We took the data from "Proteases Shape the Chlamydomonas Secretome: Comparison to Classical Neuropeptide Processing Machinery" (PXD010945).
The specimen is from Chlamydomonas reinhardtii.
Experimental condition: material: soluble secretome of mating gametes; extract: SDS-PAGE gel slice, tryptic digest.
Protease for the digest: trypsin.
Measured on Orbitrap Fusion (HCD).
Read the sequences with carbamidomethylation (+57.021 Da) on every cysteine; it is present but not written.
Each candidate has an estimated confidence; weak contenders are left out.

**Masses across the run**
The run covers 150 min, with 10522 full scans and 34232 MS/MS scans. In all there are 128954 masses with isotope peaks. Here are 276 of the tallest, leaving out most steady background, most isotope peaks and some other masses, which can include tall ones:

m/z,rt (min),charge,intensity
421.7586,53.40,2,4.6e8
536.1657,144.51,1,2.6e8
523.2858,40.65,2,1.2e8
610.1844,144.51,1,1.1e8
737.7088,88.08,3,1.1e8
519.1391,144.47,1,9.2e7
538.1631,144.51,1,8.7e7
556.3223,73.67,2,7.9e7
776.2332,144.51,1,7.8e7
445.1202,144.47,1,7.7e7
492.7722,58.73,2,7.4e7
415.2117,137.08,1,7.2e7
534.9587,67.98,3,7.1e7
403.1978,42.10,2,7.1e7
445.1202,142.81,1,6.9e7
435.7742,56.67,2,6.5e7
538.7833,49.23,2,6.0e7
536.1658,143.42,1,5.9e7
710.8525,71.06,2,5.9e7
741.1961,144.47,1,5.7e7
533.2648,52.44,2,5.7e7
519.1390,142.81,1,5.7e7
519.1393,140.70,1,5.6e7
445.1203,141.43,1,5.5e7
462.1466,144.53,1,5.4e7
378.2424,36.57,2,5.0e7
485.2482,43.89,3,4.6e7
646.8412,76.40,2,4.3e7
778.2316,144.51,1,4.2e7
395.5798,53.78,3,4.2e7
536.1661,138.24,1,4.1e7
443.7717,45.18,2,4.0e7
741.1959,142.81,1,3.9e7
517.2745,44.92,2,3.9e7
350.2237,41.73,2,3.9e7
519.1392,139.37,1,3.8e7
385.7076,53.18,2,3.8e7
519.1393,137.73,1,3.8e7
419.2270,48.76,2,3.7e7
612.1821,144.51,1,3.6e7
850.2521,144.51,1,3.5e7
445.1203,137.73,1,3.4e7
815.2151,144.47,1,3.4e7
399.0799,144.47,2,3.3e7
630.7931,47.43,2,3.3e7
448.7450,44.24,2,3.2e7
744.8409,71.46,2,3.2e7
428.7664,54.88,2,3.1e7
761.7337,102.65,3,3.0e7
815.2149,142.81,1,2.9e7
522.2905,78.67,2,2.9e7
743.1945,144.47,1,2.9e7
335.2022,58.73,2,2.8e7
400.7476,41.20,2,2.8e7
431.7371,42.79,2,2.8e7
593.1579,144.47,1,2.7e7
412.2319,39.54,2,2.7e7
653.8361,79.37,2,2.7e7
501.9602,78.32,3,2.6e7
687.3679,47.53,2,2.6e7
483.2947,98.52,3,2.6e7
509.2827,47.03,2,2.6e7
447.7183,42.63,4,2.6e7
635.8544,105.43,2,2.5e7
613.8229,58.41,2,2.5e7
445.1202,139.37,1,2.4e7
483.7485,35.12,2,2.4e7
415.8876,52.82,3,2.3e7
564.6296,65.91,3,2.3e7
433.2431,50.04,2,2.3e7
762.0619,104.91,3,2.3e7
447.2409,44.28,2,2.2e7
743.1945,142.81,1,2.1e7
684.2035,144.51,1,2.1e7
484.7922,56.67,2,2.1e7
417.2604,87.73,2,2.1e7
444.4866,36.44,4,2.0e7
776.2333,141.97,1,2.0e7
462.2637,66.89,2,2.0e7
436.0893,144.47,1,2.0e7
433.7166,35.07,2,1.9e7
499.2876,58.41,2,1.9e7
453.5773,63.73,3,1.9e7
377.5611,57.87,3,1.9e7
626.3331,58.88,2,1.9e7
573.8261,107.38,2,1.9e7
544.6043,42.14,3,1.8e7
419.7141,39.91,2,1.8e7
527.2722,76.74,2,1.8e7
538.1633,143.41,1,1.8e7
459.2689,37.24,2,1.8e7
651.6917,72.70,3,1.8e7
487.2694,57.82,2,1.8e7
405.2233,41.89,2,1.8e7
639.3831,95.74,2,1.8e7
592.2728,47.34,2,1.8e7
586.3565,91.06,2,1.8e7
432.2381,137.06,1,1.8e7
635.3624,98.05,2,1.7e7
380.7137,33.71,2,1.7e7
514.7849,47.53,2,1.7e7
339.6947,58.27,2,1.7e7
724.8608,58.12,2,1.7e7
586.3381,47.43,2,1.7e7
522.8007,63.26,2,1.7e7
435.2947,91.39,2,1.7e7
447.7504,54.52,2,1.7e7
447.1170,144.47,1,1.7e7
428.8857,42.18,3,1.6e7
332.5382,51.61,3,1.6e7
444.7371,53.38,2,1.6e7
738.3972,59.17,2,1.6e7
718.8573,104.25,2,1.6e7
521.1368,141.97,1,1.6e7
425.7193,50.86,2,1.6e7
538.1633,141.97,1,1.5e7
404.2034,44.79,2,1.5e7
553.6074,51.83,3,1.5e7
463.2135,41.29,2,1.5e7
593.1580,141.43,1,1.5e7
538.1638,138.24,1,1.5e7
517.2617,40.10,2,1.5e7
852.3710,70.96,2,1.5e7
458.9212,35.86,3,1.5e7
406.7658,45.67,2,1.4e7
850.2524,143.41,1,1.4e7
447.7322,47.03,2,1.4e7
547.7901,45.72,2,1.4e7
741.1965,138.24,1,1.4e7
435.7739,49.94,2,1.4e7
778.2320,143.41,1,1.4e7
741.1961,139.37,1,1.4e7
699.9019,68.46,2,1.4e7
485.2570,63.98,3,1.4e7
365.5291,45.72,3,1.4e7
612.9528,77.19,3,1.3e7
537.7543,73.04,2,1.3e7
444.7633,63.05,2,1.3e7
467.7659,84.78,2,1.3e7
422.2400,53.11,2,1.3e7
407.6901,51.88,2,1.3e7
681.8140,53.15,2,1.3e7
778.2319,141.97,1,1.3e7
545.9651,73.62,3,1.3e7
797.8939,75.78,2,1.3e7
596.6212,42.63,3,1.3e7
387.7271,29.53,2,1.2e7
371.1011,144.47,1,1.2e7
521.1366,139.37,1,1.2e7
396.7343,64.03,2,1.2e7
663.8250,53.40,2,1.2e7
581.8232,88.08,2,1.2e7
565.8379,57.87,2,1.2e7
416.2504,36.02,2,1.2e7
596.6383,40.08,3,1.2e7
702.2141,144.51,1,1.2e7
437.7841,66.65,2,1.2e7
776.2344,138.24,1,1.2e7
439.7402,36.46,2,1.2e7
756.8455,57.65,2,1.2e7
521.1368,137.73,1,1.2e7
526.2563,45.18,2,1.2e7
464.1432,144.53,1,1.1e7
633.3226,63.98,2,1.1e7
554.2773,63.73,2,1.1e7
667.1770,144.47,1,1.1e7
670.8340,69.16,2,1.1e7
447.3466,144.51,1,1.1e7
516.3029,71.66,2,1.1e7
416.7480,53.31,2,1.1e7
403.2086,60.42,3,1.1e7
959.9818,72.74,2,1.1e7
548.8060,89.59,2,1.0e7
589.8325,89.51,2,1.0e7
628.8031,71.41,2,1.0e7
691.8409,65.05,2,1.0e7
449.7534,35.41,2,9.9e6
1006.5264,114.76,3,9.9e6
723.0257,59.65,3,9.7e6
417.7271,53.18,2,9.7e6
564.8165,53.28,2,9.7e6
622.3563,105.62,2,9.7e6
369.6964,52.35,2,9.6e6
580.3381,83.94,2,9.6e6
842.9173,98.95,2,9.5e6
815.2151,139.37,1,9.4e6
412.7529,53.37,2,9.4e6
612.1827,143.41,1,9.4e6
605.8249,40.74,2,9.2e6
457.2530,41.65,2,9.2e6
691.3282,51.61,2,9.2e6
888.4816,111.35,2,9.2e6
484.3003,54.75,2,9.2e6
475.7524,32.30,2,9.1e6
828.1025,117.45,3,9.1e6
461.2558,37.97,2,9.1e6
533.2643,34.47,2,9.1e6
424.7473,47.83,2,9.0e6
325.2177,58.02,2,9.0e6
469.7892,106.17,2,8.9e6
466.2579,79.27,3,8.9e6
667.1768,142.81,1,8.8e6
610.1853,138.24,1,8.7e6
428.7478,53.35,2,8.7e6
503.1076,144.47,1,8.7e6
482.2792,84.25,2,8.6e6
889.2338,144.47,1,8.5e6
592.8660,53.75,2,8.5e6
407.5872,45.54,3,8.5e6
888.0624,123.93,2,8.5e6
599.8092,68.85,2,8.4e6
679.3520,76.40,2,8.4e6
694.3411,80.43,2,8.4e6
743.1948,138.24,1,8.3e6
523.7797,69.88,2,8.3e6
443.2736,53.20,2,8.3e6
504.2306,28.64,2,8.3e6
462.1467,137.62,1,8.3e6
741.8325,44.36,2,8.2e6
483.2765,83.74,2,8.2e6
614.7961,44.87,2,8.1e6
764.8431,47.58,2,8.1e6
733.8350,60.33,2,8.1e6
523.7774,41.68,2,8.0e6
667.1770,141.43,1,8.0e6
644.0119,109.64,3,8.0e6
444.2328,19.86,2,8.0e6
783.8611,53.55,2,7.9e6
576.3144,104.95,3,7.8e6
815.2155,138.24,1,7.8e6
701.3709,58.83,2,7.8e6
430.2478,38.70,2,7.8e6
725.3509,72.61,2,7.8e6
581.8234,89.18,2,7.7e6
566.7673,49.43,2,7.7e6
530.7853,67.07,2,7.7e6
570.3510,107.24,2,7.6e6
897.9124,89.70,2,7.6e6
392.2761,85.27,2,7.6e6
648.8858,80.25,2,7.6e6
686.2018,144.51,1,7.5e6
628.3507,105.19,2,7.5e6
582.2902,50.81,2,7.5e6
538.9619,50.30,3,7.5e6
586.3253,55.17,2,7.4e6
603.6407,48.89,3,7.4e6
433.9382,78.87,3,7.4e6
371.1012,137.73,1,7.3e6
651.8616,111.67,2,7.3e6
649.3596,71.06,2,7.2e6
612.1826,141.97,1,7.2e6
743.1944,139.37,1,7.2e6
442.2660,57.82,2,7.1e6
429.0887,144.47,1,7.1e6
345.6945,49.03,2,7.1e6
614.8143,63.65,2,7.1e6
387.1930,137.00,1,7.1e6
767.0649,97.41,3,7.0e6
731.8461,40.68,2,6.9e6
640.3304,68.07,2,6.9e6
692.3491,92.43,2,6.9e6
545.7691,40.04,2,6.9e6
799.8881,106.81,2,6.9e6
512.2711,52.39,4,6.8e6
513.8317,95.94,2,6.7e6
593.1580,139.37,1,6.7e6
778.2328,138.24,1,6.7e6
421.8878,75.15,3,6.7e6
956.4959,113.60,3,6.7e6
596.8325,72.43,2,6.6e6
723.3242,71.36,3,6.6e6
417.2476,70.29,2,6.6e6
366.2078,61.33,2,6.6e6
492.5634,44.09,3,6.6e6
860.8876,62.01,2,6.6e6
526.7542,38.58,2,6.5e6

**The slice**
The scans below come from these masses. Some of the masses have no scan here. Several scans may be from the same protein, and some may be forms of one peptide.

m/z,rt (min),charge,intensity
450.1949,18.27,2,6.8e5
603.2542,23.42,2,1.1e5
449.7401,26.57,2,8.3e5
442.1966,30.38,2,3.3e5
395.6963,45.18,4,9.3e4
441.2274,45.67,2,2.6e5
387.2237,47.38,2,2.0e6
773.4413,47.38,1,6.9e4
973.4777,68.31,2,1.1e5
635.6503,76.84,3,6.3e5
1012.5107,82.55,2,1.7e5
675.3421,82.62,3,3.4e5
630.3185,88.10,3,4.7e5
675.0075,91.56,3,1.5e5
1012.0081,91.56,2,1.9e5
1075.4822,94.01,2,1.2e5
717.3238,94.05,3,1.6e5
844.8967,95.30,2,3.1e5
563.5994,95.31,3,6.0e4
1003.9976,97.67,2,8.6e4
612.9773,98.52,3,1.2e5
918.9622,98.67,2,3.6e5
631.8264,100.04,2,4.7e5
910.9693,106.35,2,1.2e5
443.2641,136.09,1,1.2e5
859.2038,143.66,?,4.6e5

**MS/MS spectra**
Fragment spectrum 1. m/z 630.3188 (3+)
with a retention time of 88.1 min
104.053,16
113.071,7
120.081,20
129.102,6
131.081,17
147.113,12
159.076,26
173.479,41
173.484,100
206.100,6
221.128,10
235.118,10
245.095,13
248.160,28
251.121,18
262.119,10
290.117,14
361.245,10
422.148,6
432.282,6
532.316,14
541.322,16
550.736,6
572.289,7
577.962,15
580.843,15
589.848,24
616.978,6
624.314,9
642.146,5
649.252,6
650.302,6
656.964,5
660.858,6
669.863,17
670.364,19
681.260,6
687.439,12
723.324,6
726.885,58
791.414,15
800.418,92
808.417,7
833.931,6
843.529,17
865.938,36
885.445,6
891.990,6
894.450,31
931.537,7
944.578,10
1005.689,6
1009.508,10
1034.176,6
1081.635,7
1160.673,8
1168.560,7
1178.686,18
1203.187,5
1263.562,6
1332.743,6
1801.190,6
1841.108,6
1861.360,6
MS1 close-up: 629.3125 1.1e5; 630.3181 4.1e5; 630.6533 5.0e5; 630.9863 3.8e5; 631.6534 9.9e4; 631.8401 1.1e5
Plausible peptides:
- TGMFNCPHTGVALAALTK (99%)
Source protein: threonine synthase (CHLRE_10g451900v5, A8HZZ1)
Peak labels: 147.113 y1 | 248.160 y2 | 361.245 y3 | 432.282 y4 | 687.439 y7 | 843.529 y9 | 944.578 y10 | 1081.635 y11 | 541.322 y11^2+ | 1178.686 y12 | 589.848 y12^2+ | 669.863 y13^2+ | 726.885 y14^2+ | 800.418 y15^2+ | 865.938 y16^2+ | 894.450 y17^2+ | 159.076 b2 | 290.117 b3 | 129.102 y1-18 | 532.316 y11-18^2+ | 1160.673 y12-18 | 580.843 y12-18^2+ | 660.858 y13-18^2+ | 791.414 y15-18^2+ | 885.445 y17-18^2+ | 131.081 a2 | 262.119 a3 | 624.314 parent-18^3+ | 235.118 internal PH | 422.148 internal FNC | 104.053 imm(M) | 120.081 imm(F) | 670.364 y13^2+ 13C

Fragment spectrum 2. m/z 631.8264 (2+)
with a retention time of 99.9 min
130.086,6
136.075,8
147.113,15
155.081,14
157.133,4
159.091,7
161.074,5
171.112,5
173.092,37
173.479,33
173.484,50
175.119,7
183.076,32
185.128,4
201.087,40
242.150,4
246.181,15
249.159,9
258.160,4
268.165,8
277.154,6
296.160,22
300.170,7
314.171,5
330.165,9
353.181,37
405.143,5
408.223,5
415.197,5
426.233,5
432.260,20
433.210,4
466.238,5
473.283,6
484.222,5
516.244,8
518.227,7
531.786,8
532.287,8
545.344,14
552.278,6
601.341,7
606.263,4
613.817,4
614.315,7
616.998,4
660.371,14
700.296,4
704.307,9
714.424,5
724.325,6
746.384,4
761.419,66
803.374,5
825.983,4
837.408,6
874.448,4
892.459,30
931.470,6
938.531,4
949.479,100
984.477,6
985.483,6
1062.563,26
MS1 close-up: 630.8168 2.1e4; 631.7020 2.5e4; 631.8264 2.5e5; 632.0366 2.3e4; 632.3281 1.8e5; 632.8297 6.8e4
Plausible peptides:
- EALGMTDLWVK (99%)
Source protein: threonine synthase (CHLRE_10g451900v5, A8HZZ1)
Peak labels: 147.113 y1 | 246.181 y2 | 432.260 y3 | 545.344 y4 | 660.371 y5 | 761.419 y6 | 892.459 y7 | 949.479 y8 | 1062.563 y9 | 531.786 y9^2+ | 201.087 b2 | 314.171 b3 | 130.086 y1-17 | 874.448 y7-18 | 931.470 y8-18 | 466.238 y8-18^2+ | 183.076 b2-18 | 296.160 b3-18 | 353.181 b4-18 | 484.222 b5-18 | 700.296 b7-18 | 173.092 a2 | 157.133 internal AL-28 | 171.112 internal LG | 185.128 internal AL | 242.150 internal ALG | 300.170 internal LW | 330.165 internal TDL | 405.143 internal GMTD | 415.197 internal DLW | 516.244 internal TDLW | 159.091 imm(W) | 532.287 y9^2+ 13C

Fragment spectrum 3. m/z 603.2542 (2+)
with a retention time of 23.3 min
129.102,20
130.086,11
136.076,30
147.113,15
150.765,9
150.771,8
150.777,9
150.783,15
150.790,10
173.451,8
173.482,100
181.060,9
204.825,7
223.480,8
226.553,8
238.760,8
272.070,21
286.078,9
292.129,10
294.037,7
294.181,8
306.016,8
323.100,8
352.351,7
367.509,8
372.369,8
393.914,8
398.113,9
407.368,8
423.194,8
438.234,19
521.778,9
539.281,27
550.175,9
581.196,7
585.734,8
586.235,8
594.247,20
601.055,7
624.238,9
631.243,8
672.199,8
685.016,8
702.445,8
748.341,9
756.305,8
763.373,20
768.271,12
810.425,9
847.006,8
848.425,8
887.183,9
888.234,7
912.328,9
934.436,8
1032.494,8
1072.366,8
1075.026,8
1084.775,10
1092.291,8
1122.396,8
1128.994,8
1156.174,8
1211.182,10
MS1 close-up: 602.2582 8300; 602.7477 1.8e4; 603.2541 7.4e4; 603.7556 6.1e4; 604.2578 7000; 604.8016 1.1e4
Plausible peptides:
- [-17.0265]-QCGNSHTGSFK (99%)
Source protein: threonine synthase (CHLRE_10g451900v5, A8HZZ1)
Peak labels: 147.113 y1 | 294.181 y2 | 438.234 y4 | 539.281 y5 | 763.373 y7 | 934.436 y9 | 272.070 b2 | 768.271 b7 | 912.328 b9 | 129.102 y1-18 | 130.086 y1-17 | 594.247 parent-18^2+ | 292.129 internal GSF

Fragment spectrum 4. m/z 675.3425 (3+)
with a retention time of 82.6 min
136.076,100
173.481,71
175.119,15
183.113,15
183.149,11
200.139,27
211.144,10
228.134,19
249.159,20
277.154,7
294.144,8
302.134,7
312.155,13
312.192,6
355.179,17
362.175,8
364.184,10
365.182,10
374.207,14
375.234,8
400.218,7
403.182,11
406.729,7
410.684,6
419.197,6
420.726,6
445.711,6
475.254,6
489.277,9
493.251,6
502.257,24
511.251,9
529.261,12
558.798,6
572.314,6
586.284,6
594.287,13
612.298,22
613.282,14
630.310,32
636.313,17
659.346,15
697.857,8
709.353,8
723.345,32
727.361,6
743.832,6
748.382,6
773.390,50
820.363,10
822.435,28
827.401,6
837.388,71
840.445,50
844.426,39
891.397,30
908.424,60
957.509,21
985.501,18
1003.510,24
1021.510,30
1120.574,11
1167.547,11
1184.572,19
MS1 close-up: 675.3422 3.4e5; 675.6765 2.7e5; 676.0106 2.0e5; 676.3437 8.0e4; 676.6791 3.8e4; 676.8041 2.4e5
Plausible peptides:
- QVTAETPIYLANSM[+15.9949]NSLR (99%)
Source protein: threonine synthase (CHLRE_10g451900v5, A8HZZ1)
Peak labels: 175.119 y1 | 375.234 y3 | 489.277 y4 | 636.313 y5 | 723.345 y6 | 362.175 y6^2+ | 837.388 y7 | 419.197 y7^2+ | 908.424 y8 | 1021.510 y9 | 1184.572 y10 | 697.857 y12^2+ | 748.382 y13^2+ | 228.134 b2 | 400.218 b4 | 529.261 b5 | 630.310 b6 | 727.361 b7 | 840.445 b8 | 1003.510 b9 | 572.314 y5-64 | 659.346 y6-64 | 773.390 y7-64 | 820.363 y7-17 | 410.684 y7-17^2+ | 844.426 y8-64 | 891.397 y8-17 | 445.711 y8-18^2+ | 957.509 y9-64 | 502.257 y9-18^2+ | 1120.574 y10-64 | 1167.547 y10-17 | 312.155 b3-17 | 612.298 b6-18 | 613.282 b6-17 | 709.353 b7-18 | 822.435 b8-18 | 985.501 b9-18 | 200.139 a2 | 183.149 internal PI-28 | 211.144 internal PI | 249.159 internal IY-28 | 277.154 internal IY | 302.134 internal TAE | 312.192 internal TPI | 374.207 internal PIY | 403.182 internal TAET | 475.254 internal TPIY | 136.076 imm(Y)

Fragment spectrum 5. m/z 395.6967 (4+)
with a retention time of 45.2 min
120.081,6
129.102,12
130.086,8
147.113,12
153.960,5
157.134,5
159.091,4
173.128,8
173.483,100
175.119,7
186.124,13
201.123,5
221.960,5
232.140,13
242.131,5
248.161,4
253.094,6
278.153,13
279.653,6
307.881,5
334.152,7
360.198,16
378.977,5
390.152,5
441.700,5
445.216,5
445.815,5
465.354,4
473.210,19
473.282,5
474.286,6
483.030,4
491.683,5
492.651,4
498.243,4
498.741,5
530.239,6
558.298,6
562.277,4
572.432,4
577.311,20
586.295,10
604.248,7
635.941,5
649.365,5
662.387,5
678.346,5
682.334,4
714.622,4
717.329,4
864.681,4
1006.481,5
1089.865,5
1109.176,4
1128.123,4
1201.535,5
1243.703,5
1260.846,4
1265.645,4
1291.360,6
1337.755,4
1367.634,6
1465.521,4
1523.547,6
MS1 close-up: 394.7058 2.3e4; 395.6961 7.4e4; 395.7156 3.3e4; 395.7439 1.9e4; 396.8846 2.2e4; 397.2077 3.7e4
Plausible peptides:
- SRDGGLLDVHHDMK (99%)
Source protein: threonine synthase (CHLRE_10g451900v5, A8HZZ1)
Peak labels: 147.113 y1 | 278.153 y2 | 530.239 y4 | 334.152 y5^2+ | 498.243 y13^3+ | 473.210 b5 | 586.295 b6 | 717.329 b13^2+ | 129.102 y1-18 | 130.086 y1-17 | 445.216 a5 | 558.298 a6

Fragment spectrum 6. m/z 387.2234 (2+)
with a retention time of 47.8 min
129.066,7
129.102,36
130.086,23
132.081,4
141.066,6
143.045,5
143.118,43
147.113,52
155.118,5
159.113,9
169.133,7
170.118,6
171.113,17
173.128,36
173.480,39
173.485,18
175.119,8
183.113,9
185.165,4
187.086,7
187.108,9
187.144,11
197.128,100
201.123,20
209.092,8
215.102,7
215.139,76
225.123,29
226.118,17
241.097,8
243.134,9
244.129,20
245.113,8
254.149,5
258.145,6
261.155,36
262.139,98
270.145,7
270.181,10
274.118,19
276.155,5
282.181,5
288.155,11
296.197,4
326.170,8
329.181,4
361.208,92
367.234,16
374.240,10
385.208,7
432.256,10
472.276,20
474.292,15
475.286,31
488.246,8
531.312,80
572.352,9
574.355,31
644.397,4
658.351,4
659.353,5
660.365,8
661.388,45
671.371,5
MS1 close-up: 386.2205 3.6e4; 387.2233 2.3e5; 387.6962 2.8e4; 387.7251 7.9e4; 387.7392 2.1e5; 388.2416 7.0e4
Plausible peptides:
- ELGLVDK (99%)
Source protein: threonine synthase (CHLRE_10g451900v5, A8HZZ1)
Peak labels: 147.113 y1 | 262.139 y2 | 361.208 y3 | 474.292 y4 | 531.312 y5 | 644.397 y6 | 243.134 b2 | 129.102 y1-18 | 130.086 y1-17 | 244.129 y2-18 | 245.113 y2-17 | 225.123 b2-18 | 215.139 a2 | 270.181 internal GLV | 385.208 internal GLVD

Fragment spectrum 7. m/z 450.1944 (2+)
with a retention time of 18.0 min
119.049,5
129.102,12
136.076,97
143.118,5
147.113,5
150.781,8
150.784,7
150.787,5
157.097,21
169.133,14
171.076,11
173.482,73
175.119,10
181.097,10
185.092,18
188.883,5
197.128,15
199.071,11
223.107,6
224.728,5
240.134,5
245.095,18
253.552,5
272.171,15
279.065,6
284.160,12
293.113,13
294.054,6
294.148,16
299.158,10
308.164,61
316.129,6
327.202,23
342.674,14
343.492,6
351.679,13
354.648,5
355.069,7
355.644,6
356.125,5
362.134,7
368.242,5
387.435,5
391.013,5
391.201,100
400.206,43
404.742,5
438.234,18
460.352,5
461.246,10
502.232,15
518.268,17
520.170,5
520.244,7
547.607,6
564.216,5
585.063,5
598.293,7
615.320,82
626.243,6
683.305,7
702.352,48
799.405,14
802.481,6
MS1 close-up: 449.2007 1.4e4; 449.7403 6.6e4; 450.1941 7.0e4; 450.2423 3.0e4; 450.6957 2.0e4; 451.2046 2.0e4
Plausible peptides:
- ESYEPM[+15.9949]K (99%)
Source protein: threonine synthase (CHLRE_10g451900v5, A8HZZ1)
Peak labels: 147.113 y1 | 294.148 y2 | 391.201 y3 | 520.244 y4 | 683.305 y5 | 129.102 y1-18 | 327.202 y3-64 | 502.232 y4-18 | 199.071 b2-18 | 362.134 b3-18 | 136.076 imm(Y)
Probably co-isolated: VPSPGTGQR, 2+, precursor 449.74. Ions: 175.119 y1 | 197.128 b2 | 284.160 b3 | 438.234 b5 | 461.246 y4 | 518.268 y5 | 615.320 y6 | 702.352 y7 | 799.405 y8

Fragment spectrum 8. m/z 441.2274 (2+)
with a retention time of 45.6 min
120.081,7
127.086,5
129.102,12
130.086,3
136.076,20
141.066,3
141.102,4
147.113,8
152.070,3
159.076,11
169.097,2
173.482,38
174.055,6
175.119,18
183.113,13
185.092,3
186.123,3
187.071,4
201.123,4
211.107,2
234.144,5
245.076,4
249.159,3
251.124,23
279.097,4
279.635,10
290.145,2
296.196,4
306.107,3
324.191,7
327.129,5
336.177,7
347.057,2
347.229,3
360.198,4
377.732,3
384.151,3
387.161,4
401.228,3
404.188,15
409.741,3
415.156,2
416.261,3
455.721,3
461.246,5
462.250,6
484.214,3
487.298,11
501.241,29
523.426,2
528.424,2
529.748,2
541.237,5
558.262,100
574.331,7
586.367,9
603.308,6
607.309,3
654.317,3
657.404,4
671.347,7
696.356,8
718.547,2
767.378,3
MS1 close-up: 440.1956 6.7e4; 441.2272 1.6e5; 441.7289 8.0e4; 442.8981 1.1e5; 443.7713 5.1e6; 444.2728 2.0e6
Plausible peptides:
- [-17.0265]-QVIGPNDR (99%)
Source protein: threonine synthase (CHLRE_10g451900v5, A8HZZ1)
Peak labels: 175.119 y1 | 290.145 y2 | 404.188 y3 | 501.241 y4 | 251.124 y4^2+ | 558.262 y5 | 279.635 y5^2+ | 671.347 y6 | 336.177 y6^2+ | 211.107 b2 | 324.191 b3 | 387.161 y3-17 | 484.214 y4-17 | 541.237 y5-17 | 654.317 y6-17 | 183.113 a2 | 296.196 a3 | 327.129 internal PND | 384.151 internal GPND

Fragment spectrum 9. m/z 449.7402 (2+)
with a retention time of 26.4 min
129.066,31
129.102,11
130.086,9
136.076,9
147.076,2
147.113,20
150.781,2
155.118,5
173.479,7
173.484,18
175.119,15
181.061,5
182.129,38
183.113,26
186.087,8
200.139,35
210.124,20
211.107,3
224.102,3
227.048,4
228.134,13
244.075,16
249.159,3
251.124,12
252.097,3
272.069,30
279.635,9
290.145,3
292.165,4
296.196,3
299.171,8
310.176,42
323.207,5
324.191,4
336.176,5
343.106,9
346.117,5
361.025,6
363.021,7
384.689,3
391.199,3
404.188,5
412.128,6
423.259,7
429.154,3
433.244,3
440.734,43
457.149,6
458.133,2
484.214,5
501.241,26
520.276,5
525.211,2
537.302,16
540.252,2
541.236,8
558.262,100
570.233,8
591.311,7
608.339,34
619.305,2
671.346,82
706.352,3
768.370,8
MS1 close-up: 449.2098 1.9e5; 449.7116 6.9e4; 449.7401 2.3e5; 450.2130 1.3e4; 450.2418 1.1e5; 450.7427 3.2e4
Relative to scan 8, this peptide measures about 17.03 Da heavier. The peaks in common include scan 8's y2, y3, y4, y4^2+, y5, y5^2+, y6 and y6^2+. Moved by the same mass: that scan's b2 to 228.134.
Plausible peptides:
- QVIGPNDR (99%)
Source protein: threonine synthase (CHLRE_10g451900v5, A8HZZ1)
Peak labels: 175.119 y1 | 290.145 y2 | 404.188 y3 | 501.241 y4 | 251.124 y4^2+ | 558.262 y5 | 279.635 y5^2+ | 671.346 y6 | 336.176 y6^2+ | 228.134 b2 | 484.214 y4-17 | 540.252 y5-18 | 541.236 y5-17 | 210.124 b2-18 | 211.107 b2-17 | 323.207 b3-18 | 324.191 b3-17 | 706.352 b7-18 | 200.139 a2 | 440.734 parent-18^2+
Probably co-isolated: ECANIYK, 2+, precursor 449.21. Ions: 147.113 y1 | 310.176 y2 | 423.259 y3 | 537.302 y4 | 608.339 y5 | 768.370 y6

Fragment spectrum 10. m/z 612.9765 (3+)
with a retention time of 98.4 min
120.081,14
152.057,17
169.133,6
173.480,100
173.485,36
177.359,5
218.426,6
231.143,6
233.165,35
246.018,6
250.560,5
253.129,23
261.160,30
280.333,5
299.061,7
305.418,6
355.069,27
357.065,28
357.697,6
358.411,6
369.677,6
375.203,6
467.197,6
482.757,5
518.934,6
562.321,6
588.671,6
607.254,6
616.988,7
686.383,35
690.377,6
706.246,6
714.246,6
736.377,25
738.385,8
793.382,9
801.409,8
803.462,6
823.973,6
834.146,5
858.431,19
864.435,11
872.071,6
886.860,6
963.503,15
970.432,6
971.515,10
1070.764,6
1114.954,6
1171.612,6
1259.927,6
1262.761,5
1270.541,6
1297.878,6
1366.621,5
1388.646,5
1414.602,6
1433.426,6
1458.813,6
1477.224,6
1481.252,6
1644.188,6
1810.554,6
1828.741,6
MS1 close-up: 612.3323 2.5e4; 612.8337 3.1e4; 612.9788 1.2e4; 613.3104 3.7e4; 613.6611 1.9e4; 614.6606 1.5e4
Plausible peptides:
- M[+15.9949]TFASAIQIGDPVSIDR (90%)
Source protein: threonine synthase (CHLRE_10g451900v5, A8HZZ1)
Peak labels: 686.383 y6 | 801.409 y7 | 858.431 y8 | 971.515 y9 | 467.197 b4 | 607.254 b6-18 | 120.081 imm(F)

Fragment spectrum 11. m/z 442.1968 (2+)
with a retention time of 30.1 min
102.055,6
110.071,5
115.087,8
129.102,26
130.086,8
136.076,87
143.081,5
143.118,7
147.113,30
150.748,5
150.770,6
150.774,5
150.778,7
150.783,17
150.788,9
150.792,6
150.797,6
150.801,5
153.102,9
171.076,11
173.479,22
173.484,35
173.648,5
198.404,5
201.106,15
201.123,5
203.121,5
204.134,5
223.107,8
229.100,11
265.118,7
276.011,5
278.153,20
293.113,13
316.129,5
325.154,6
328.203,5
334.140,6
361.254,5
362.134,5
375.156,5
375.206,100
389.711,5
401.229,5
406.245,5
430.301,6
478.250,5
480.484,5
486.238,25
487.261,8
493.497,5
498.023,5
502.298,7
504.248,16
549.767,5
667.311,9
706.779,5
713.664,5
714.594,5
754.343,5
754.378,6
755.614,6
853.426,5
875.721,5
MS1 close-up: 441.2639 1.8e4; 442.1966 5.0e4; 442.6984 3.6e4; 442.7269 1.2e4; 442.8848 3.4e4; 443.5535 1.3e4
Compared with scan 7, this peptide measures about 16.00 Da lighter. Shared peaks include scan 7's y1. Shifted by that mass: scan 7's y2 to 278.153, y3 to 375.206, y4 to 504.248, y5 to 667.311.
Plausible peptides:
- ESYEPMK (99%)
Source protein: threonine synthase (CHLRE_10g451900v5, A8HZZ1)
Peak labels: 147.113 y1 | 278.153 y2 | 375.206 y3 | 504.248 y4 | 667.311 y5 | 754.343 y6 | 129.102 y1-18 | 130.086 y1-17 | 486.238 y4-18 | 325.154 y5-18^2+ | 362.134 b3-18 | 102.055 a1 | 201.106 internal PM-28 | 229.100 internal PM | 265.118 internal YE-28 | 293.113 internal YE | 136.076 imm(Y)

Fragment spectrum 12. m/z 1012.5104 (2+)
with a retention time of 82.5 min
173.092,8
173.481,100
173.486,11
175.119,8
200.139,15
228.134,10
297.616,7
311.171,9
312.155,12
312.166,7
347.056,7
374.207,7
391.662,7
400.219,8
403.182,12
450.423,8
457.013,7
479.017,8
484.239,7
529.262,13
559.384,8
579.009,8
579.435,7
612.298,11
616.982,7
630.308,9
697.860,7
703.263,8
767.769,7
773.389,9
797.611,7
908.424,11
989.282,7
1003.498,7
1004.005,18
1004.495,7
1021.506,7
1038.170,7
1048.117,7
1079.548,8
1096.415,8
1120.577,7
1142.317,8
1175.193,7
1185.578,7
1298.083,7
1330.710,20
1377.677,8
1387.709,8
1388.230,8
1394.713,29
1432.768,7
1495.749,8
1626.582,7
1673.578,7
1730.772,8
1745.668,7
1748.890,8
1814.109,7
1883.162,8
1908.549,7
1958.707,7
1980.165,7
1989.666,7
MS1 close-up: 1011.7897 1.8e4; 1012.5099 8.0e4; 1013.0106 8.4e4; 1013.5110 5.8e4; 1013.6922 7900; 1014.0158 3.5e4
The same neutral mass as scan 4, at another charge and at about the same time. Recurring here: that scan's b2, b4, b5, b6, y1, y8, y9 and y12^2+.
Plausible peptides:
- QVTAETPIYLANSM[+15.9949]NSLR (90%)
Source protein: threonine synthase (CHLRE_10g451900v5, A8HZZ1)
Peak labels: 175.119 y1 | 908.424 y8 | 1021.506 y9 | 1394.713 y12 | 697.860 y12^2+ | 1495.749 y13 | 228.134 b2 | 400.219 b4 | 529.262 b5 | 630.308 b6 | 773.389 y7-64 | 1120.577 y10-64 | 1330.710 y12-64 | 1377.677 y12-17 | 311.171 b3-18 | 312.155 b3-17 | 612.298 b6-18 | 200.139 a2 | 374.207 internal PIY | 403.182 internal TAET

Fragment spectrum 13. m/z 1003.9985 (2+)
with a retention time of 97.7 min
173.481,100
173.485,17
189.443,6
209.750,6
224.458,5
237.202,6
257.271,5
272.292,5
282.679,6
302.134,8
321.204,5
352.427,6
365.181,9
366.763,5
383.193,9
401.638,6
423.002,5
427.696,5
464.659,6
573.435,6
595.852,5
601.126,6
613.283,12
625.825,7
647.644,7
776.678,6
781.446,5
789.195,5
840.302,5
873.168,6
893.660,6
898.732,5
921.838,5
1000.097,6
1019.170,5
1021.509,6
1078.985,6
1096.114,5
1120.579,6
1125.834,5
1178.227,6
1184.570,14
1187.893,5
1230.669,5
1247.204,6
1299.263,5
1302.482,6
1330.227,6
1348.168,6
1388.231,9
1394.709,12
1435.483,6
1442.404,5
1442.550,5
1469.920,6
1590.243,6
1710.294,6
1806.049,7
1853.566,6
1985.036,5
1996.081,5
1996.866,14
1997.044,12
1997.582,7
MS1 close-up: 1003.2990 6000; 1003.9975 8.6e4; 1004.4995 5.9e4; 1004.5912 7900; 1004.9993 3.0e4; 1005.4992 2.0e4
Compared with scan 4, the neutral mass is about 17.02 Da lighter. Recurring here: scan 4's y9 and y10. Moved by the same mass: that scan's b4 to 383.193, b6 to 613.283.
Plausible peptides:
- [-17.0265]-QVTAETPIYLANSM[+15.9949]NSLR (60%)
- other (40%)
Source protein: threonine synthase (CHLRE_10g451900v5, A8HZZ1), if the peptide is right
Peak labels: 1021.509 y9 | 1184.570 y10 | 1394.709 y12 | 383.193 b4 | 613.283 b6 | 1120.579 y10-64 | 365.181 b4-18

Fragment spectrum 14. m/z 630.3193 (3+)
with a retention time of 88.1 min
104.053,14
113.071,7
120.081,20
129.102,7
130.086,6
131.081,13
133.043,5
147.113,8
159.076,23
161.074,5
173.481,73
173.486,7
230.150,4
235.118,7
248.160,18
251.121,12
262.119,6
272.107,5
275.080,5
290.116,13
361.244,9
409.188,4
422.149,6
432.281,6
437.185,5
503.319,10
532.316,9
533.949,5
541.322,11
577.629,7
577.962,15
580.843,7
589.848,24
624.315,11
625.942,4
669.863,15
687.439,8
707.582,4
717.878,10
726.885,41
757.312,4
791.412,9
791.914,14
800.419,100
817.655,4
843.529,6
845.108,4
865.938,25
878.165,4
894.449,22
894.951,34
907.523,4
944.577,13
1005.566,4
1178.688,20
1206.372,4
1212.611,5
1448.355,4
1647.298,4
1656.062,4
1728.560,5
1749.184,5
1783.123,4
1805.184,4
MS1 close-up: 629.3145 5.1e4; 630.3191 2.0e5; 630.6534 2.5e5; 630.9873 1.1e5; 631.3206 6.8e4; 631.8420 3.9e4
Same precursor as scan 1 and at about the same time. Recurring here: scan 1's y11^2+, y12, y12^2+, y13^2+, y14^2+, y15^2+, y16^2+ and y17^2+.
Plausible peptides:
- TGMFNCPHTGVALAALTK (99%)
Source protein: threonine synthase (CHLRE_10g451900v5, A8HZZ1)
Peak labels: 147.113 y1 | 248.160 y2 | 361.244 y3 | 432.281 y4 | 503.319 y5 | 687.439 y7 | 843.529 y9 | 944.577 y10 | 541.322 y11^2+ | 1178.688 y12 | 589.848 y12^2+ | 669.863 y13^2+ | 726.885 y14^2+ | 800.419 y15^2+ | 533.949 y15^3+ | 865.938 y16^2+ | 577.629 y16^3+ | 894.449 y17^2+ | 159.076 b2 | 290.116 b3 | 437.185 b4 | 129.102 y1-18 | 130.086 y1-17 | 230.150 y2-18 | 532.316 y11-18^2+ | 580.843 y12-18^2+ | 717.878 y14-18^2+ | 791.412 y15-18^2+ | 272.107 b3-18 | 131.081 a2 | 262.119 a3 | 409.188 a4 | 624.315 parent-18^3+ | 235.118 internal PH | 275.080 internal NC | 422.149 internal FNC | 104.053 imm(M) | 120.081 imm(F) | 133.043 imm(C(cam)) | 791.914 y15-18^2+ 13C | 894.951 y17^2+ 13C

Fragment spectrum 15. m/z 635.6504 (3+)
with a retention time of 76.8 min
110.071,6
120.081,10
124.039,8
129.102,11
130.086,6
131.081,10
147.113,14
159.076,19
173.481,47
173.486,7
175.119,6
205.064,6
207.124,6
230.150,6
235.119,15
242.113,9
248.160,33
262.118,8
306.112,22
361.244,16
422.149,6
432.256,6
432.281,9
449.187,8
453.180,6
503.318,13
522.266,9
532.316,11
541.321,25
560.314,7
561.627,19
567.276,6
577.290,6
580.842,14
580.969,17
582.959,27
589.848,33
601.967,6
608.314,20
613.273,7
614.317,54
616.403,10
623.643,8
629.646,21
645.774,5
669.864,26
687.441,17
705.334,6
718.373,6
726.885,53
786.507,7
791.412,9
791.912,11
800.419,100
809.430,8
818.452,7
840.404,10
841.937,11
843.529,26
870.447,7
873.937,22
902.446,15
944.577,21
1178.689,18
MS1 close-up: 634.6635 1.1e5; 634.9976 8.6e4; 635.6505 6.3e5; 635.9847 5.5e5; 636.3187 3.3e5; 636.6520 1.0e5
Relative to scan 14, the neutral mass is about 15.99 Da heavier. The peaks in common include that scan's y9, y10, y11^2+, y12, y12^2+, y13^2+, y14^2+ and y15^2+. Shifted by that mass, divided by the ion's charge: scan 14's b3 to 306.112, b4 to 453.180, y16^2+ to 873.937, y16^3+ to 582.959, y17^2+ to 902.446.
Plausible peptides:
- TGM[+15.9949]FNCPHTGVALAALTK (99%)
Source protein: threonine synthase (CHLRE_10g451900v5, A8HZZ1)
Peak labels: 147.113 y1 | 248.160 y2 | 361.244 y3 | 432.281 y4 | 503.318 y5 | 616.403 y6 | 687.441 y7 | 786.507 y8 | 843.529 y9 | 944.577 y10 | 541.321 y11^2+ | 1178.689 y12 | 589.848 y12^2+ | 669.864 y13^2+ | 726.885 y14^2+ | 800.419 y15^2+ | 873.937 y16^2+ | 582.959 y16^3+ | 902.446 y17^2+ | 601.967 y17^3+ | 159.076 b2 | 306.112 b3 | 453.180 b4 | 129.102 y1-18 | 130.086 y1-17 | 230.150 y2-18 | 532.316 y11-18^2+ | 580.842 y12-18^2+ | 718.373 y14-17^2+ | 791.412 y15-18^2+ | 791.912 y15-17^2+ | 841.937 y16-64^2+ | 870.447 y17-64^2+ | 242.113 b3-64 | 131.081 a2 | 614.317 parent-64^3+ | 629.646 parent-18^3+ | 205.064 internal GM[+15.9949] | 207.124 internal PH-28 | 235.119 internal PH | 262.118 internal FN | 422.149 internal FNC | 110.071 imm(H) | 120.081 imm(F)

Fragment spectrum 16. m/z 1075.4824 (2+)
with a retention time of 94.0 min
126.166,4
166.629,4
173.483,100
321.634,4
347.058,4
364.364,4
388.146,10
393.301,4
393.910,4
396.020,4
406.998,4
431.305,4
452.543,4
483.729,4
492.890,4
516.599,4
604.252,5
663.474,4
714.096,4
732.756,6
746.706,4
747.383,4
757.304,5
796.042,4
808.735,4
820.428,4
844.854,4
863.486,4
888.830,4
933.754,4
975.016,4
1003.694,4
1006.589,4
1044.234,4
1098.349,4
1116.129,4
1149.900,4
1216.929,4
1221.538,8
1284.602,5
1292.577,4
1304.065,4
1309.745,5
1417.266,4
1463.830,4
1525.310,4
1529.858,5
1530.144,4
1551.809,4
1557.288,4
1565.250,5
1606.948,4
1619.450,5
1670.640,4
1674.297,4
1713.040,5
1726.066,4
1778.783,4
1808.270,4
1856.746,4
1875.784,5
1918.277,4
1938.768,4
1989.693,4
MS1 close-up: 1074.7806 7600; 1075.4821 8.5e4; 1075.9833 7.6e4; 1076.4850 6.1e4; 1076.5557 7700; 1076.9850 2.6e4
Plausible peptides:
- DTNGIVEEASEEELMDAAAR (60%)
- other (40%)
Source protein: threonine synthase (CHLRE_10g451900v5, A8HZZ1), if the peptide is right
Peak labels: 747.383 y7 | 1221.538 y11 | 1292.577 y12 | 388.146 b4

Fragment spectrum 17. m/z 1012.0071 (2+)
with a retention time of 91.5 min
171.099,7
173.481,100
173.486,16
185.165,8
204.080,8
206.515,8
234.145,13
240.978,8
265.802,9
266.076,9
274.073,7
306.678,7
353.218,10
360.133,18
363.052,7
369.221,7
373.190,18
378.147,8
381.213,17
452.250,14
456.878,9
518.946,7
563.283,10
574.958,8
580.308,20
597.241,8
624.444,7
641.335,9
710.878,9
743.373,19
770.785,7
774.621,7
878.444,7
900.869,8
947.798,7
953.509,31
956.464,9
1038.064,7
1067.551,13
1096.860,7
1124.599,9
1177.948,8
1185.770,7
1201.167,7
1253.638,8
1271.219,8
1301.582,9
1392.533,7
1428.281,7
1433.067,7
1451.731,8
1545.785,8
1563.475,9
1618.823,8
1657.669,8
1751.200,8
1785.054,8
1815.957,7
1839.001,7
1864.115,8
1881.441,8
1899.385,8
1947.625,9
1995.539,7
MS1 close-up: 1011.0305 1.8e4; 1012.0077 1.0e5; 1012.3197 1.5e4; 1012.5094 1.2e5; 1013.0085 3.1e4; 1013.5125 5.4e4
Plausible peptides:
- LVCAQAQNANPLYQAFSK (99%)
Source protein: threonine synthase (CHLRE_10g451900v5, A8HZZ1)
Peak labels: 234.145 y2 | 381.213 y3 | 452.250 y4 | 580.308 y5 | 743.373 y6 | 953.509 y8 | 1067.551 y9 | 1451.731 y13 | 373.190 b3 | 956.464 b9 | 563.283 y5-17 | 185.165 a2 | 360.133 internal CAQ

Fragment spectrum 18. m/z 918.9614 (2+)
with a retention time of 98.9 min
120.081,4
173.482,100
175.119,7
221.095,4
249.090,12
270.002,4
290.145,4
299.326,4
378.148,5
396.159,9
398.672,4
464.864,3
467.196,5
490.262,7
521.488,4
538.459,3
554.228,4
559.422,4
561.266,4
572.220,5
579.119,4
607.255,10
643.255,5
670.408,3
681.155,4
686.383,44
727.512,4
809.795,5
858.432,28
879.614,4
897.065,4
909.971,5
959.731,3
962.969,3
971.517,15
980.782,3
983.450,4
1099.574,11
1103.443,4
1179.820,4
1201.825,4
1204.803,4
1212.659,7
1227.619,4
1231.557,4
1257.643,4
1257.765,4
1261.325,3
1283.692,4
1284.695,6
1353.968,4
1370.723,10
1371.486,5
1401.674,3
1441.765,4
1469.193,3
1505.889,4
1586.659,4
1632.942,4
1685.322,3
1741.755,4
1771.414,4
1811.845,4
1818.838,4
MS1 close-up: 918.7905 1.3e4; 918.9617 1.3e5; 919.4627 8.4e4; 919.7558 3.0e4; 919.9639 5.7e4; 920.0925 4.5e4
Same neutral mass as scan 10, at another charge. Shared peaks include scan 10's b4, y6, y8 and y9.
Plausible peptides:
- M[+15.9949]TFASAIQIGDPVSIDR (99%)
Source protein: threonine synthase (CHLRE_10g451900v5, A8HZZ1)
Peak labels: 175.119 y1 | 290.145 y2 | 490.262 y4 | 686.383 y6 | 858.432 y8 | 971.517 y9 | 1099.574 y10 | 1212.659 y11 | 1283.692 y12 | 1370.723 y13 | 1441.765 y14 | 249.090 b2 | 396.159 b3 | 467.196 b4 | 554.228 b5 | 378.148 b3-18 | 561.266 b6-64 | 607.255 b6-18 | 1231.557 b12-17 | 221.095 a2 | 120.081 imm(F) | 1284.695 y12 13C

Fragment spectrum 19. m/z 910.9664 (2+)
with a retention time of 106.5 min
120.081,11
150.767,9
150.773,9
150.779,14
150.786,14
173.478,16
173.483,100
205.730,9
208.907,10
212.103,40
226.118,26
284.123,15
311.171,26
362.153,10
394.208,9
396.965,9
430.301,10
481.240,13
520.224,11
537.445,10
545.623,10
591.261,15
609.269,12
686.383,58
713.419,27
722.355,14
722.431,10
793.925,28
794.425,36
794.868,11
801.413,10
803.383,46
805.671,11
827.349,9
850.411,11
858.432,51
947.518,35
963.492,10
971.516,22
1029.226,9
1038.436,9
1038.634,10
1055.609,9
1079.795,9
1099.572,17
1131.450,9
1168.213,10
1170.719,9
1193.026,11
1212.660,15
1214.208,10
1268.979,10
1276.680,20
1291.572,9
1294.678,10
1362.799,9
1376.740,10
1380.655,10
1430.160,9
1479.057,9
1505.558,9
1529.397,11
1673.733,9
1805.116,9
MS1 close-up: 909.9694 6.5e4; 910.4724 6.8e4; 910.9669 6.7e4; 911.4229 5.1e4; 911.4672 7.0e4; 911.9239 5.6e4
Compared with scan 10, this peptide measures about 15.99 Da lighter. Shared peaks include that scan's y6, y7, y8 and y9.
Plausible peptides:
- MTFASAIQIGDPVSIDR (90%)
Source protein: threonine synthase (CHLRE_10g451900v5, A8HZZ1)
Peak labels: 686.383 y6 | 801.413 y7 | 858.432 y8 | 971.516 y9 | 1099.572 y10 | 1212.660 y11 | 609.269 b6 | 722.355 b7 | 850.411 b8 | 963.492 b9 | 362.153 b3-18 | 520.224 b5-18 | 591.261 b6-18 | 120.081 imm(F)
Probably co-isolated: MTPNVTDISFPADVALK, 2+, precursor 909.97. Ions: 430.301 y4 | 713.419 y7 | 947.518 y9 | 1276.680 y12

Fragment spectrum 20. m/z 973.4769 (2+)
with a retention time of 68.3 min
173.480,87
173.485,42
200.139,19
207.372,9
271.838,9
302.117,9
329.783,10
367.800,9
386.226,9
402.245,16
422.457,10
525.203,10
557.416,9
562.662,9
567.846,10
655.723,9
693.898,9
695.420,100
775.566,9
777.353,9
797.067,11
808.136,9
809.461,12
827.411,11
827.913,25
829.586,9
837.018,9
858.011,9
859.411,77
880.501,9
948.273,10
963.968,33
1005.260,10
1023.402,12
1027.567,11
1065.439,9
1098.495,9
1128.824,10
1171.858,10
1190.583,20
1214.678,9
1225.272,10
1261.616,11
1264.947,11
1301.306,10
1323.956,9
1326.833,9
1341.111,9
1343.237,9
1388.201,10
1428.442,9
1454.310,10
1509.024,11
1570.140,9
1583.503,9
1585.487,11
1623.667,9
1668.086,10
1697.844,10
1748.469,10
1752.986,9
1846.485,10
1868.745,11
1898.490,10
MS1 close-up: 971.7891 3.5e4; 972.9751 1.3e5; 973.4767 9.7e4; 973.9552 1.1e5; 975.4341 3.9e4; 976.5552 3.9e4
Plausible peptides:
- QVPGM[+15.9949]TCQFANPPVQVR isolated at M+1 (80%)
- QVP[+15.9949]GMTCQFANPPVQVR isolated at M+1 (5%)
The site of the modification is ambiguous.
Source protein: threonine synthase (CHLRE_10g451900v5, A8HZZ1)
Peak labels, assuming the first: 402.245 y3 | 695.420 y6 | 809.461 y7 | 880.501 y8 | 1027.567 y9 | 859.411 y15^2+ | 1065.439 b9 | 827.411 y15-64^2+ | 200.139 a2 | 963.968 parent-18^2+ | 302.117 internal PGM[+15.9949] | 827.913 y15-64^2+ 13C

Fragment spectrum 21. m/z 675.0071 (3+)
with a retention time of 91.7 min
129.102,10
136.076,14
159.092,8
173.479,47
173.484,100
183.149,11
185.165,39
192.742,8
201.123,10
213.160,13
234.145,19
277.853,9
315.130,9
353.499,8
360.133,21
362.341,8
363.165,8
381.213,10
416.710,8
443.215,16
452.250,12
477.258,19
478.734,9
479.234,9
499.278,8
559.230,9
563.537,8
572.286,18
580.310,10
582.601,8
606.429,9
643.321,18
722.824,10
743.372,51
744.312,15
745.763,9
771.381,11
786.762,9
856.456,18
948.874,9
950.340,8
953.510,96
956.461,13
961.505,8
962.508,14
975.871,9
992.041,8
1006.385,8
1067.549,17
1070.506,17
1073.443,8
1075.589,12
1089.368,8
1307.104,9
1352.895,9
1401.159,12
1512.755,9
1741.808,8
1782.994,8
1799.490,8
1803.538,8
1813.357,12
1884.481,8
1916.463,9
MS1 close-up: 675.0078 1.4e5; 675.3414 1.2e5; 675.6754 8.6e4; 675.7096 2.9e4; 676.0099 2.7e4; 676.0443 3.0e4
Same neutral mass as scan 17, at another charge and at about the same time. Recurring here: scan 17's b9, y2, y3, y4, y5, y6, y8 and y9.
Plausible peptides:
- LVCAQAQNANPLYQAFSK (99%)
Source protein: threonine synthase (CHLRE_10g451900v5, A8HZZ1)
Peak labels: 234.145 y2 | 381.213 y3 | 452.250 y4 | 580.310 y5 | 743.372 y6 | 856.456 y7 | 953.510 y8 | 477.258 y8^2+ | 1067.549 y9 | 213.160 b2 | 572.286 b5 | 643.321 b6 | 771.381 b7 | 956.461 b9 | 1070.506 b10 | 129.102 y1-18 | 185.165 a2 | 360.133 internal CAQ | 363.165 internal YQA | 136.076 imm(Y)

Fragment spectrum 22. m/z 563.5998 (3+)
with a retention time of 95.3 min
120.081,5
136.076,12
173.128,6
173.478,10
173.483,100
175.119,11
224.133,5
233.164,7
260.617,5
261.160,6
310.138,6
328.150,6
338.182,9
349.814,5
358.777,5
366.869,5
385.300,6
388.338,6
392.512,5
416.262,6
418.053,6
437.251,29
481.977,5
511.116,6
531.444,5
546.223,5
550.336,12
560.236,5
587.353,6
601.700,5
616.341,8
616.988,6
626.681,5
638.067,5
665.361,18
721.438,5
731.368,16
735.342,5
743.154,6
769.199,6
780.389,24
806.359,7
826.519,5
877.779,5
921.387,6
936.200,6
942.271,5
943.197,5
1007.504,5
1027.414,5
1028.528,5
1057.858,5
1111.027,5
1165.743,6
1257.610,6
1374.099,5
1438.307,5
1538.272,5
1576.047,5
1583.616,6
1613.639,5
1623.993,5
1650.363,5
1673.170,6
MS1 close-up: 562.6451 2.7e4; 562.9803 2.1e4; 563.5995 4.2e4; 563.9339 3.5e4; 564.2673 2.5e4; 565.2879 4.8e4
Plausible peptides:
- MSPETYSLDDIVYR (99%)
Source protein: threonine synthase (CHLRE_10g451900v5, A8HZZ1)
Peak labels: 175.119 y1 | 338.182 y2 | 437.251 y3 | 550.336 y4 | 665.361 y5 | 780.389 y6 | 546.223 b5 | 310.138 internal PET-18 | 328.150 internal PET | 136.076 imm(Y)

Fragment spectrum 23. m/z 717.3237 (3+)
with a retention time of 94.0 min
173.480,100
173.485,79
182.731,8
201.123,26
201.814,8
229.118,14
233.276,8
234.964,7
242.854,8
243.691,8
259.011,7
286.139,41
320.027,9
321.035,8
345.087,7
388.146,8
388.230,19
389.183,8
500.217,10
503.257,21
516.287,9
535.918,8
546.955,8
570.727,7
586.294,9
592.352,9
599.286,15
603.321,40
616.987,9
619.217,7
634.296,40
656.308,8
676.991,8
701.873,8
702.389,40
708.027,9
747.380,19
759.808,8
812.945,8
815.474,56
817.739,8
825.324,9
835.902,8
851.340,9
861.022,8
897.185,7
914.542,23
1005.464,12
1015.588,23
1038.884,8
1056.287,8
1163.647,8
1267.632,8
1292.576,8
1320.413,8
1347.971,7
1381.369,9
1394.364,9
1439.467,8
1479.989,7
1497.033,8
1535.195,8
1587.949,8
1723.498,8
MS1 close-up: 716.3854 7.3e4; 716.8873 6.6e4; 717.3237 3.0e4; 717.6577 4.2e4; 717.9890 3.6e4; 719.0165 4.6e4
Plausible peptides:
- DTNGIVEEASEEELMDAAAR (90%)
Source protein: threonine synthase (CHLRE_10g451900v5, A8HZZ1)
Peak labels: 388.230 y4 | 503.257 y5 | 634.296 y6 | 747.380 y7 | 1005.464 y9 | 1292.576 y12 | 388.146 b4
Probably co-isolated: DLGMTVLVSQVNR, 2+, precursor 716.39. Ions: 229.118 b2 | 286.139 b3 | 516.287 y4 | 603.321 y5 | 702.389 y6 | 815.474 y7 | 914.542 y8 | 1015.588 y9

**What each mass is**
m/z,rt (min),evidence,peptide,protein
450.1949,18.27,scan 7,ESYEPM[+15.9949]K,threonine synthase (A8HZZ1)
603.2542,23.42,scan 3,[-17.0265]-QCGNSHTGSFK,threonine synthase (A8HZZ1)
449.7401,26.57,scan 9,QVIGPNDR,threonine synthase (A8HZZ1)
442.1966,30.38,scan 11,ESYEPMK,threonine synthase (A8HZZ1)
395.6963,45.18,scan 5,SRDGGLLDVHHDMK,threonine synthase (A8HZZ1)
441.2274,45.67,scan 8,[-17.0265]-QVIGPNDR,threonine synthase (A8HZZ1)
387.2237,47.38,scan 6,ELGLVDK,threonine synthase (A8HZZ1)
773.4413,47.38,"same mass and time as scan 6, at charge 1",ELGLVDK,threonine synthase (A8HZZ1)
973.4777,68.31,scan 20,QVPGM[+15.9949]TCQFANPPVQVR isolated at M+1 (site uncertain),threonine synthase (A8HZZ1)
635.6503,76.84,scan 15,TGM[+15.9949]FNCPHTGVALAALTK,threonine synthase (A8HZZ1)
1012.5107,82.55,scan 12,QVTAETPIYLANSM[+15.9949]NSLR,threonine synthase (A8HZZ1)
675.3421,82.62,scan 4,QVTAETPIYLANSM[+15.9949]NSLR,threonine synthase (A8HZZ1)
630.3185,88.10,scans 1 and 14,TGMFNCPHTGVALAALTK,threonine synthase (A8HZZ1)
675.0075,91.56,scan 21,LVCAQAQNANPLYQAFSK,threonine synthase (A8HZZ1)
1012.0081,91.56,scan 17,LVCAQAQNANPLYQAFSK,threonine synthase (A8HZZ1)
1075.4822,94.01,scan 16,DTNGIVEEASEEELMDAAAR (uncertain),"threonine synthase (A8HZZ1), if the peptide is right"
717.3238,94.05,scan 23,DTNGIVEEASEEELMDAAAR,threonine synthase (A8HZZ1)
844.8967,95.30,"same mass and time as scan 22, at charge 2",MSPETYSLDDIVYR,threonine synthase (A8HZZ1)
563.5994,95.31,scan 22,MSPETYSLDDIVYR,threonine synthase (A8HZZ1)
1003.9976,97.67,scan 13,[-17.0265]-QVTAETPIYLANSM[+15.9949]NSLR (uncertain),"threonine synthase (A8HZZ1), if the peptide is right"
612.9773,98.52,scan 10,M[+15.9949]TFASAIQIGDPVSIDR,threonine synthase (A8HZZ1)
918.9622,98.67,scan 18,M[+15.9949]TFASAIQIGDPVSIDR,threonine synthase (A8HZZ1)
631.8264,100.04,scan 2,EALGMTDLWVK,threonine synthase (A8HZZ1)
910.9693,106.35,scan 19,MTFASAIQIGDPVSIDR,threonine synthase (A8HZZ1)
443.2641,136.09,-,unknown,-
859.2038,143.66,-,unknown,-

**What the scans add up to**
- Scans 1, 2, 3, 4, 5, 6, 7, 8, 9, 10, 11, 12, 14, 15, 17, 18, 19, 20, 21, 22 and 23: 13 peptides of threonine synthase (CHLRE_10g451900v5, A8HZZ1). These scans cover residues 60-87, 151-172, 260-277, 322-328, 332-349, 359-365, 368-384, 391-410, 414-431, 436-443 and 466-482 of its 498 residues. Scans 13 and 16 may belong here too.